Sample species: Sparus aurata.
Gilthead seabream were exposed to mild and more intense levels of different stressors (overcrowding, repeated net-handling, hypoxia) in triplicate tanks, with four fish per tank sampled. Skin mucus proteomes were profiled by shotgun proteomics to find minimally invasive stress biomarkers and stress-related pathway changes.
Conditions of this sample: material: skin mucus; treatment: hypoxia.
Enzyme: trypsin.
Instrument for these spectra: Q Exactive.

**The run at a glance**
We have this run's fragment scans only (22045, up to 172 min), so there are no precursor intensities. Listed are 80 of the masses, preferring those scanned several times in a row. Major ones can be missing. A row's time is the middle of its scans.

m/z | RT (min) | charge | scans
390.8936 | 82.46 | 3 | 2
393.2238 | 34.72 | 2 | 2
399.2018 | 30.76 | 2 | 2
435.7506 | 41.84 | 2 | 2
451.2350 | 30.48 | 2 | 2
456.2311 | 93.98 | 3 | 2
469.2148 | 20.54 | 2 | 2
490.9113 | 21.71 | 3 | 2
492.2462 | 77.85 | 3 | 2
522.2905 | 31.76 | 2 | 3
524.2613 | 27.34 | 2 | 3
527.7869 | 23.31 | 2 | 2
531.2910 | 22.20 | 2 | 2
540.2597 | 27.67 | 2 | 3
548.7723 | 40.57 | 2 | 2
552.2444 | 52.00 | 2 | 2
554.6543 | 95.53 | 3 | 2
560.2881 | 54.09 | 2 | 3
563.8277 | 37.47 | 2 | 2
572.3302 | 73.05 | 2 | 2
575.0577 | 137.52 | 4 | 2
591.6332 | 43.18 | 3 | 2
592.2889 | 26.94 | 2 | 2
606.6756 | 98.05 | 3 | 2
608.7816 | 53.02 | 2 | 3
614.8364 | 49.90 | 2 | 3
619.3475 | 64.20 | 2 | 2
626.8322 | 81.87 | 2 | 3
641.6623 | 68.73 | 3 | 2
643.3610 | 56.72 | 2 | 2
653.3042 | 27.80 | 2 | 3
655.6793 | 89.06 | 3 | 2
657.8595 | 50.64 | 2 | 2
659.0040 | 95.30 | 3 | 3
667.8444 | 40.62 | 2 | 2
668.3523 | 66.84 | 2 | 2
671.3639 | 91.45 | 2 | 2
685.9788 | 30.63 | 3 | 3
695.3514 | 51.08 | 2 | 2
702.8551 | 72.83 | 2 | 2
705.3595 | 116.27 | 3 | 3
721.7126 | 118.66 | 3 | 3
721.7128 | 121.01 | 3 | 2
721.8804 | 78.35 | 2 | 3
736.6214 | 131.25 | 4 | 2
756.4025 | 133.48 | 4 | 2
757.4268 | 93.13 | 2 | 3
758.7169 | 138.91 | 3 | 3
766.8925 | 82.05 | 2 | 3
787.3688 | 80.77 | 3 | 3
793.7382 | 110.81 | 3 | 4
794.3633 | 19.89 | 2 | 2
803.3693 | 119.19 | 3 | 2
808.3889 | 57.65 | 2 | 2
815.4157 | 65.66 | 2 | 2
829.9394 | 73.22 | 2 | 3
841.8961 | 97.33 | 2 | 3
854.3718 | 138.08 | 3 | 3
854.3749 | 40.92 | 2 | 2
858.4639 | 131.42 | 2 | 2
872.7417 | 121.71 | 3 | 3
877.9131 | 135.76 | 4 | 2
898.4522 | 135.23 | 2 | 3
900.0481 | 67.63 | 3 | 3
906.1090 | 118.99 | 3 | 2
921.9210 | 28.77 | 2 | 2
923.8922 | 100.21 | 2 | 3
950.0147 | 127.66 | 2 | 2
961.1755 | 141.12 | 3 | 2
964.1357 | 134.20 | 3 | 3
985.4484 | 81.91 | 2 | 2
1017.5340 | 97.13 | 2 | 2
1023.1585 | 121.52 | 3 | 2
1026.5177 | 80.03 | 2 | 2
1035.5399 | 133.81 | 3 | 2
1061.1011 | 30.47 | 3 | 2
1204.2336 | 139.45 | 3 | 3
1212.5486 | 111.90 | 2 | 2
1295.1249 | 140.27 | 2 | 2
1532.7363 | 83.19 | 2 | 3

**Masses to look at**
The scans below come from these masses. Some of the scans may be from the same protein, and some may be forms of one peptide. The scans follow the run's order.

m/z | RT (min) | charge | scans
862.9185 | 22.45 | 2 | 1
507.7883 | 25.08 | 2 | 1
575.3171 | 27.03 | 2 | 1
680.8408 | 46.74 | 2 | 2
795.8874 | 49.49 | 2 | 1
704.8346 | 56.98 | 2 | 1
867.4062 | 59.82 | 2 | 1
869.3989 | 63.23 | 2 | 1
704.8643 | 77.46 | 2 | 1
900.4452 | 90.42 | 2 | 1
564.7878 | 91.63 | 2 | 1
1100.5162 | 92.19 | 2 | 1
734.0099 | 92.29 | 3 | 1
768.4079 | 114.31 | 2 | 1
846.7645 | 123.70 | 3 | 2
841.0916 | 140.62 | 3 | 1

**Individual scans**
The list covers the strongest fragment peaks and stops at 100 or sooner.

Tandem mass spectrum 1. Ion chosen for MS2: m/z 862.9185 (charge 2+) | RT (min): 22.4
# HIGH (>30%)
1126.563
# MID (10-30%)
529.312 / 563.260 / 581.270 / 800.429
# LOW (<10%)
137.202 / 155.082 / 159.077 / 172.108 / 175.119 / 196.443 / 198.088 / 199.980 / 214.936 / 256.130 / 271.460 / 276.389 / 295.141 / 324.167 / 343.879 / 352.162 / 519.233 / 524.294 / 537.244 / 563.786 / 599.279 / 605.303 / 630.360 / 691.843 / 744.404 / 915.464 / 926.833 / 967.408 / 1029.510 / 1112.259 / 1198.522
Peak assignments:
ion	m/z
y12	1126.563
b8-H2O	581.270
y5	529.312
y11	1029.510
y1	175.119
y12 2+	563.786
y9	915.464
int PGT	256.130
y6	630.360
b8	599.279
y13-H2O 2+	605.303
int GP	155.082
y7	744.404
int GT	159.077
Sequence: AGTGGPGTPGGGNNTPGTVR
Match confidence: probable, 90%
From: Dynein light intermediate chain (DYNC1LI1, A0A671YG44)

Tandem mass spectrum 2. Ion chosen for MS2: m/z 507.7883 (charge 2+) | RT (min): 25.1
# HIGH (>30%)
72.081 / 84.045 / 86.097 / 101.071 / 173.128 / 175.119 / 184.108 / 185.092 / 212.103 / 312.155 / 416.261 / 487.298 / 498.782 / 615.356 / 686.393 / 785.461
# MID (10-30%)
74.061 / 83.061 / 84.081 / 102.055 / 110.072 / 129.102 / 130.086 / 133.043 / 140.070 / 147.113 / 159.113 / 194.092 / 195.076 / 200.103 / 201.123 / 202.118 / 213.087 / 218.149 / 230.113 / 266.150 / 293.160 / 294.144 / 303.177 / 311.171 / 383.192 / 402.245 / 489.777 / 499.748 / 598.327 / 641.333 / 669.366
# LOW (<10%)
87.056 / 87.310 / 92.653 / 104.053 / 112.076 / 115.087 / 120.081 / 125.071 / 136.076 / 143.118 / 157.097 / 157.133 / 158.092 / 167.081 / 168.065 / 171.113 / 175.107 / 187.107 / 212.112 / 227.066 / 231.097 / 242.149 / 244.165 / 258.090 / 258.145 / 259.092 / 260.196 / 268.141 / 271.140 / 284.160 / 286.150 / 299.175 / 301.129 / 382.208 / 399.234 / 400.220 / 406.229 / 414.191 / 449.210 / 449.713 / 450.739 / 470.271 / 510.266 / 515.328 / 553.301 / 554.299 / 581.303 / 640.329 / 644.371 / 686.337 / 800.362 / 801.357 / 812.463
Peak assignments:
ion	m/z
imm(V)	72.081
precursor-H2O 2+	498.782
y4	487.298
y6	686.393
b2-H2O	212.103
imm(L/I)	86.097
y5	615.356
imm(Q-NH3)	84.045
y7	785.461
a1	101.071
int TV-CO	173.128
y1	175.119
b3-NH3	312.155
y3	416.261
y2	303.177
b2	230.113
b2-NH3	213.087
int AQ	200.103
b3-H2O	311.171
imm(T)	74.061
y5-NH3	598.327
a2	202.118
b4-NH3	383.192
int TV	201.123
y6-NH3	669.366
int AQA	271.140
b6-H2O	581.303
int VA-CO	143.118
y2-NH3	286.150
int VA	171.113
y1-NH3	158.092
b4-H2O	382.208
y3-NH3	399.234
b4	400.220
y4-NH3	470.271
b5-H2O	510.266
int IQ	242.149
Sequence: QTVAQAIQR
Match confidence: confident, 99%
From: Envoplakin-like (LOC115575925, A0A671TZM8)

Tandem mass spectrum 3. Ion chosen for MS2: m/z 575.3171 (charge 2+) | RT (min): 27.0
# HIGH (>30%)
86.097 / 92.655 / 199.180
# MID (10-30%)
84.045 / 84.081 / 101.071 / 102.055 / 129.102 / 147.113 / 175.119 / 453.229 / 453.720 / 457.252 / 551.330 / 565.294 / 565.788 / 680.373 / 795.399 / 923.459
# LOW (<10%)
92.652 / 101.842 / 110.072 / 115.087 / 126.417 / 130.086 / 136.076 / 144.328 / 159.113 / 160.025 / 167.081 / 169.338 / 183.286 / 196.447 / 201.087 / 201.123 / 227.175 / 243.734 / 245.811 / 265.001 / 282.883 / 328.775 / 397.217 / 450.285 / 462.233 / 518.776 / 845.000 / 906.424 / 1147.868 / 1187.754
Peak assignments:
ion	m/z
imm(L/I)	86.097
a2	199.180
imm(E-H2O)	84.045
y6	795.399
y7	923.459
y1	175.119
imm(Q)	101.071
y7-NH3 2+	453.720
imm(K-NH3)	84.081
imm(E)	102.055
y5	680.373
y4	551.330
y7 2+	462.233
b2	227.175
y7-NH3	906.424
y3	450.285
y8 2+	518.776
Sequence: LIQDETFKR
Match confidence: confident, 99%
From: Envoplakin-like (LOC115575925, A0A671TZM8)

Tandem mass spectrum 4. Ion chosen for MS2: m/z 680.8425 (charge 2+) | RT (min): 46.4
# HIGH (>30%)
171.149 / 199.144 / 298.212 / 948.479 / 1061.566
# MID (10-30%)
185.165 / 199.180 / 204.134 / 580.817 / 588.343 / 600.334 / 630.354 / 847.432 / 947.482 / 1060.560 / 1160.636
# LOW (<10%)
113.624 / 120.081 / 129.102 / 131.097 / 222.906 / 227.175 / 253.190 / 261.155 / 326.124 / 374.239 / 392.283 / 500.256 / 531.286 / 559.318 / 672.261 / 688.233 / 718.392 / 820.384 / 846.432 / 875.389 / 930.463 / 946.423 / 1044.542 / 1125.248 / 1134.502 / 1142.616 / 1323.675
Peak assignments:
ion	m/z
a2	199.180
y6	600.334
y2	204.134
y4	374.239
y9	946.423
y11	1134.502
b2	227.175
y3	261.155
y8	875.389
y1-H2O	129.102
Sequence: ILSTAC(cam)DPELGGK
Match confidence: confident, 99%
From: Heat shock protein 4b (HSPA4, A0A671WZR4)

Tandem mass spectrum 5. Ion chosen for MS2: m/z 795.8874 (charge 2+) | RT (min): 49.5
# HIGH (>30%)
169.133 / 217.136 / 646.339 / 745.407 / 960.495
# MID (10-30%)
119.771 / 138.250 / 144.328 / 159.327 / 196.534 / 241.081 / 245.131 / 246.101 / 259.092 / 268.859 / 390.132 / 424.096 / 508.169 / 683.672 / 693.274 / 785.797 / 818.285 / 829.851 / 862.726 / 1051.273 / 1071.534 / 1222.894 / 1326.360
Peak assignments:
ion	m/z
a2	217.136
y8	960.495
y6	745.407
y5	646.339
y9-NH3	1071.534
b2	245.131
int MEE	390.132
Sequence: LMEEQSQVEELQK
Match confidence: probable, 90%
From: Protein Hook homolog 3 (HOOK3, A0A671XCD0)

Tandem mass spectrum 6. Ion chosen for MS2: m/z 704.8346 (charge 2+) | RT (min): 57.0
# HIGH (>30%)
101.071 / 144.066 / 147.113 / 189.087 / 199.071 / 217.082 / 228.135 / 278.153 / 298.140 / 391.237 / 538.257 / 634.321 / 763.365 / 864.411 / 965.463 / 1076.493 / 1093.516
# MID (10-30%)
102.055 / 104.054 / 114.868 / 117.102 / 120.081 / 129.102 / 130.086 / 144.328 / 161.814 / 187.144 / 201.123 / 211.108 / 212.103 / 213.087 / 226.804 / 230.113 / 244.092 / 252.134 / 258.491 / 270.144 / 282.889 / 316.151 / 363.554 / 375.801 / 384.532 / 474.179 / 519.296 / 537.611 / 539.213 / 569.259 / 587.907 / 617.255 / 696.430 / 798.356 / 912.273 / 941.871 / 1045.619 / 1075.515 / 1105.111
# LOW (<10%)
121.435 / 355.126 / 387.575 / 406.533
Peak assignments:
ion	m/z
y8	965.463
b3-H2O	298.140
y7	864.411
b2-H2O	199.071
b2	217.082
int VQ	228.135
y9-H2O 2+	538.257
y5	634.321
imm(Q)	101.071
y9-NH3	1076.493
y1	147.113
a2	189.087
y2	278.153
y6	763.365
y9	1093.516
y3	391.237
y1-H2O	129.102
y1-NH3	130.086
int TV	201.123
b3	316.151
y4	519.296
int TEDQ	474.179
int DQ	244.092
imm(E)	102.055
y9-H2O	1075.515
int QT-H2O	212.103
int QT	230.113
imm(M)	104.054
Sequence: DTVQTTEDQIMK
Match confidence: confident, 99%
From: Vinculin (VCL, A0A671YIS2)

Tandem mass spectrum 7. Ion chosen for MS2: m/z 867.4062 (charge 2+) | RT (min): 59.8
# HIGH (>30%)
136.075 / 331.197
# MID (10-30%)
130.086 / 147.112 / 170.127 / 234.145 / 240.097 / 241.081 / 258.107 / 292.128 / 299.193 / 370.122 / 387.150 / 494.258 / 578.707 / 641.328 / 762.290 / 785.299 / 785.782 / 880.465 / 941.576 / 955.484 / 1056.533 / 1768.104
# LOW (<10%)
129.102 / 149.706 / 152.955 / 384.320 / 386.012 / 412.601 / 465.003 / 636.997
Peak assignments:
ion	m/z
y3	331.197
imm(Y)	136.075
y4	494.258
y1	147.112
y9	1056.533
y8	955.484
b2-H2O	240.097
y5	641.328
b2-NH3	241.081
b2	258.107
b3-NH3	370.122
int YQ	292.128
b6-NH3	762.290
b3	387.150
y2	234.145
y1-NH3	130.086
y1-H2O	129.102
Sequence: QEEYQTSQVFYPSK
Match confidence: confident, 99%
From: Prolyl endopeptidase (LOC115579481, A0A671VWZ2)

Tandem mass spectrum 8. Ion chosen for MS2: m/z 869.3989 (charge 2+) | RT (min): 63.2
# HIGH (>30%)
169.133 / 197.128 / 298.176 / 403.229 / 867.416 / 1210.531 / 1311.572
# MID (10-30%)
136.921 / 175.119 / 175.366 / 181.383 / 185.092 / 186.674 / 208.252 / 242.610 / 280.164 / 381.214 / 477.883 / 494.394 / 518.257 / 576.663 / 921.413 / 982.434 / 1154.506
Peak assignments:
ion	m/z
y12	1311.572
int PV-CO	169.133
y11	1210.531
int PV	197.128
int TPV	298.176
y3	403.229
y7	867.416
y4	518.257
y8	982.434
y1	175.119
int TPV-H2O	280.164
Sequence: ETPVTGGNDSYVDLDR
Match confidence: probable, 90%
From: Protein Hook homolog 3 (HOOK3, A0A671XCD0)

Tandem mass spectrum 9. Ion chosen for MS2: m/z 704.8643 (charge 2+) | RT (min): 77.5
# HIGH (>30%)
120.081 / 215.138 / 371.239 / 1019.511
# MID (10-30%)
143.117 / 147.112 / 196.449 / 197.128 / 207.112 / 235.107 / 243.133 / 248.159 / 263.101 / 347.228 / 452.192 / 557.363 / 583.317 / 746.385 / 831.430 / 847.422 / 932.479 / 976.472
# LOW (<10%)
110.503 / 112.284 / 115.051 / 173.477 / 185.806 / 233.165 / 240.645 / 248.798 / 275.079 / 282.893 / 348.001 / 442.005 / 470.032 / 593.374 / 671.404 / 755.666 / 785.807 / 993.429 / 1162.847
Peak assignments:
ion	m/z
imm(F)	120.081
a2	215.138
y9	1019.511
y5	557.363
b2	243.133
y2	248.159
y7	831.430
y8	932.479
int FS-CO	207.112
int FS	235.107
y1	147.112
y3	347.228
y6	671.404
int C(cam)N	275.079
Sequence: ELFSTC(cam)NPIVTK
Match confidence: confident, 99%
From: Heat shock protein 4b (HSPA4, A0A671WZR4)

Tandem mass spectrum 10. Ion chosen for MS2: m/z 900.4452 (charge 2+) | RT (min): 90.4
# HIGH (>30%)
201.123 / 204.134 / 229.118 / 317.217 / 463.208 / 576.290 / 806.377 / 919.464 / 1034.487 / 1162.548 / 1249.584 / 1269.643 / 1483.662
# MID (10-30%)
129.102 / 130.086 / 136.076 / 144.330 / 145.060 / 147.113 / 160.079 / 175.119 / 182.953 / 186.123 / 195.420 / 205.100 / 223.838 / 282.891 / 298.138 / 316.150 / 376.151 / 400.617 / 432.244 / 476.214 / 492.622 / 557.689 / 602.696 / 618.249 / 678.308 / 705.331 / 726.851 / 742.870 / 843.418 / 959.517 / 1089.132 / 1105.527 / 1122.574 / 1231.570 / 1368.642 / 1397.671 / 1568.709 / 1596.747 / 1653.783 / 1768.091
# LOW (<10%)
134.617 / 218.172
Peak assignments:
ion	m/z
a2	201.123
y2	204.134
y3	317.217
b12	1483.662
b2	229.118
y10	1269.643
b11	1368.642
y1	147.113
y1-H2O	129.102
b3-H2O	298.138
y9	1122.574
b13	1596.747
y8	959.517
y2-H2O	186.123
y12 2+	742.870
y1-NH3	130.086
b14	1653.783
b3	316.150
y4	432.244
b6	678.308
imm(Y)	136.076
Sequence: DLSSQFYLREEDLGK
Match confidence: confident, 99%
From: E1 ubiquitin-activating enzyme (uba1, A0A671UQN0)

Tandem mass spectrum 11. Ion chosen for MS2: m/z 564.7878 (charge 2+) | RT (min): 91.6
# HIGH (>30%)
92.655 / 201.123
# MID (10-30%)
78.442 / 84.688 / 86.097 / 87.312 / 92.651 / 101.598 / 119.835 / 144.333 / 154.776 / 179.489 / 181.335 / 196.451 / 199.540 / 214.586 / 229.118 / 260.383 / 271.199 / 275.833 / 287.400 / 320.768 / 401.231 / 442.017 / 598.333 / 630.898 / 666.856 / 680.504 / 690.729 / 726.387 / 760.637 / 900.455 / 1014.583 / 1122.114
Peak assignments:
ion	m/z
a2	201.123
b2	229.118
y7	900.455
y4	598.333
y5	726.387
imm(L/I)	86.097
Sequence: DLSSQFYLR
Match confidence: probable, 90%
From: E1 ubiquitin-activating enzyme (uba1, A0A671UQN0)

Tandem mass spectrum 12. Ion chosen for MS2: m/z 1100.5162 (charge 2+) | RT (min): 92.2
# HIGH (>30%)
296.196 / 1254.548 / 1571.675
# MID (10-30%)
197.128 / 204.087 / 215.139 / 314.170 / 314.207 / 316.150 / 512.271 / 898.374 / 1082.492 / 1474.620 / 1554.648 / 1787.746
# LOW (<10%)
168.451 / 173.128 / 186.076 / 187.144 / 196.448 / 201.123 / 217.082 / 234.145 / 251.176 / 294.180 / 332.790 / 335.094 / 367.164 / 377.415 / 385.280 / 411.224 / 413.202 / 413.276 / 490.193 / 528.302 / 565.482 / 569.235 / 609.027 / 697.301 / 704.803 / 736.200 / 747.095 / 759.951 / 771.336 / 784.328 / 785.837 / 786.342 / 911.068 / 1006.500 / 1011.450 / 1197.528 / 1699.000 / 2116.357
Peak assignments:
ion	m/z
y14	1571.675
b3-H2O	296.196
y11	1254.548
y7	898.374
y9	1082.492
b3	314.207
y16	1787.746
int VDT	316.150
y14-NH3	1554.648
y13	1474.620
b2	215.139
int VVD	314.170
b2-H2O	197.128
y4	569.235
y6	784.328
int VDTP	413.202
a2	187.144
int PGYGD	490.193
int DT	217.082
y14 2+	786.342
y10	1197.528
y8	1011.450
b5	528.302
int TV	201.123
int TV-CO	173.128
b4	413.276
a4	385.280
y5	697.301
y2	294.180
Sequence: LTVVDTPGYGDAINSQDC(cam)FK
Match confidence: confident, 99%
From: Zgc:63587 (zgc:63587, A0A671TJX2)

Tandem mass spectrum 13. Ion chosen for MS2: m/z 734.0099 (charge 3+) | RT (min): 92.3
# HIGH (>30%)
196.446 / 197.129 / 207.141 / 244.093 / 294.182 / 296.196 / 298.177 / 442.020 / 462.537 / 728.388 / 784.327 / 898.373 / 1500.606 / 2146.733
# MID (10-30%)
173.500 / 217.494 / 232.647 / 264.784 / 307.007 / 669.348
The same neutral mass as scan 12, in a different charge state and at about the same time. Shared peaks include scan 12's y2, y6 and y7.
Peak assignments:
ion	m/z
y7	898.373
b2-H2O	197.129
y6	784.327
b3-H2O	296.196
int GDA	244.093
y2	294.182
Sequence: LTVVDTPGYGDAINSQDC(cam)FK
Match confidence: possible, 60%
From: Zgc:63587 (zgc:63587, A0A671TJX2), if the peptide is right

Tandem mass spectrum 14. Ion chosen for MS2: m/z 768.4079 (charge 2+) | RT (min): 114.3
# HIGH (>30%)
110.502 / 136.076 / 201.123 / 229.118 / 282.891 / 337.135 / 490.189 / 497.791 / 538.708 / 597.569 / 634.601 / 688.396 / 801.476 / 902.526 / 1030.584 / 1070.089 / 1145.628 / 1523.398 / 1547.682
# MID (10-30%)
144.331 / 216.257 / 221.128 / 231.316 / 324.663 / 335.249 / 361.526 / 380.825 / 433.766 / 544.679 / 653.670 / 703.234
Peak assignments:
ion	m/z
y8	902.526
a2	201.123
imm(Y)	136.076
y6	688.396
y7	801.476
y9	1030.584
b2	229.118
Sequence: DLYNQTLGLELTR
Match confidence: probable, 90%
From: Envoplakin-like (LOC115575925, A0A671TZM8)

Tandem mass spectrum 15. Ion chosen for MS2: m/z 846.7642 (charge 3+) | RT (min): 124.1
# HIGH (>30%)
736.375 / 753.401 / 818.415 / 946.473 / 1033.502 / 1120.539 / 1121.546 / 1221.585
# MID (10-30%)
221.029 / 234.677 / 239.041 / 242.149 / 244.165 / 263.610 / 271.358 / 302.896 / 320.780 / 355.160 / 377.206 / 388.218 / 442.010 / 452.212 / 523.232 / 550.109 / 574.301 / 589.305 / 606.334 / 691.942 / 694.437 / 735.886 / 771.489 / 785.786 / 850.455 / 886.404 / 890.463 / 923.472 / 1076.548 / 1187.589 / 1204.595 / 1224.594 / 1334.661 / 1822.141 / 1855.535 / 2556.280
Peak assignments:
ion	m/z
y7	818.415
b6-NH3	736.375
y11 isotope	1121.546
y11	1120.539
b6	753.401
y12	1221.585
y9	946.473
y10	1033.502
y2	244.165
int PPEQ	452.212
y13	1334.661
y4	388.218
b7	850.455
int PEQ	355.160
b10-NH3	1187.589
b9	1076.548
b5-NH3	589.305
b6 2+	377.206
b2	242.149
y5	574.301
b5	606.334
Sequence: QLLHNFPPEQLTSSGAPFWSGPK
Match confidence: confident, 99%
From: E1 ubiquitin-activating enzyme (uba1, A0A671UQN0)

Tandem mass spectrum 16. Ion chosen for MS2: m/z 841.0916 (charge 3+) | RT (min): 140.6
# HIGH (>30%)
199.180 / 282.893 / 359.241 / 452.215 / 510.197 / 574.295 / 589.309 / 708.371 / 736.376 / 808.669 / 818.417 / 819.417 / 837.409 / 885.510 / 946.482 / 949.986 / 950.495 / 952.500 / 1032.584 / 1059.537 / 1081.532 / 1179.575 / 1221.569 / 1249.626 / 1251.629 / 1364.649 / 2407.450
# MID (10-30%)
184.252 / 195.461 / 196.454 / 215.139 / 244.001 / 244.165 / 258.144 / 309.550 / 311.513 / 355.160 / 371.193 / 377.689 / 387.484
Relative to scan 15, the neutral mass is about 17.02 Da lighter. Recurring here: that scan's y2, y5, y7, y9 and y12. Shifted by that mass: scan 15's b5 to 589.309, b6 to 736.376, b9 to 1059.537.
Peak assignments:
ion	m/z
b6	736.376
y9	946.482
b22-NH3 2+	1179.575
y7	818.417
b5	589.309
int PPEQ	452.215
b9	1059.537
y12	1221.569
y5	574.295
int PEQ	355.160
y2	244.165
y4-NH3	371.193
Sequence: (pyro)-QLLHNFPPEQLTSSGAPFWSGPK
Match confidence: probable, 90%
From: E1 ubiquitin-activating enzyme (uba1, A0A671UQN0)
Further peaks fit a co-eluting peptide: EWDPAMLESFDIAR (2+, m/z 840.39): y3 359.241, y7 837.409, y8 950.495, y9 1081.532, y11 1249.626, y12 1364.649

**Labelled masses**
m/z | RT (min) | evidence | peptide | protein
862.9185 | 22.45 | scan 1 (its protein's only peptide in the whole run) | AGTGGPGTPGGGNNTPGTVR | DYNC1LI1 (rests on one peptide)
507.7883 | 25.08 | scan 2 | QTVAQAIQR | Envoplakin-like (A0A671TZM8)
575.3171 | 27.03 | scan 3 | LIQDETFKR | Envoplakin-like (A0A671TZM8)
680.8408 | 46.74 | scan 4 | ILSTAC(cam)DPELGGK | HSPA4
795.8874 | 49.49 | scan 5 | LMEEQSQVEELQK | HOOK3
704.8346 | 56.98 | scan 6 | DTVQTTEDQIMK | VCL
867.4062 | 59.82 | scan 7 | QEEYQTSQVFYPSK | Prolyl endopeptidase (A0A671VWZ2)
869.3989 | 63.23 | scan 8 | ETPVTGGNDSYVDLDR | HOOK3
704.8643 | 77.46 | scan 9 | ELFSTC(cam)NPIVTK | HSPA4
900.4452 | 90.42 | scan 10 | DLSSQFYLREEDLGK | uba1
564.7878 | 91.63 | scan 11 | DLSSQFYLR | uba1
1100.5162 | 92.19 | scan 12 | LTVVDTPGYGDAINSQDC(cam)FK | Zgc:63587 (A0A671TJX2)
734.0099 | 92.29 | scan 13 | LTVVDTPGYGDAINSQDC(cam)FK (uncertain) | Zgc:63587 (A0A671TJX2), if the peptide is right
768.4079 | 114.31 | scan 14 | DLYNQTLGLELTR | Envoplakin-like (A0A671TZM8)
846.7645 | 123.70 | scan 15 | QLLHNFPPEQLTSSGAPFWSGPK | uba1
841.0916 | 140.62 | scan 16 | (pyro)-QLLHNFPPEQLTSSGAPFWSGPK | uba1

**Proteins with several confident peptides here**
- Scans 2, 3 and 14: 3 peptides of Envoplakin-like (LOC115575925, A0A671TZM8). These scans cover residues 158-170, 531-539 and 659-667 of its 1709 residues.
- Scans 4 and 9: 2 peptides of Heat shock protein 4b (HSPA4, A0A671WZR4). These scans cover residues 222-234 and 782-793 of its 849 residues.
- Scans 5 and 8: 2 peptides of Protein Hook homolog 3 (HOOK3, A0A671XCD0). These scans cover residues 161-176 and 537-549 of its 742 residues.
- Scans 10, 11, 15 and 16: 3 peptides of E1 ubiquitin-activating enzyme (uba1, A0A671UQN0). These scans cover residues 144-158 and 757-779 of its 1090 residues.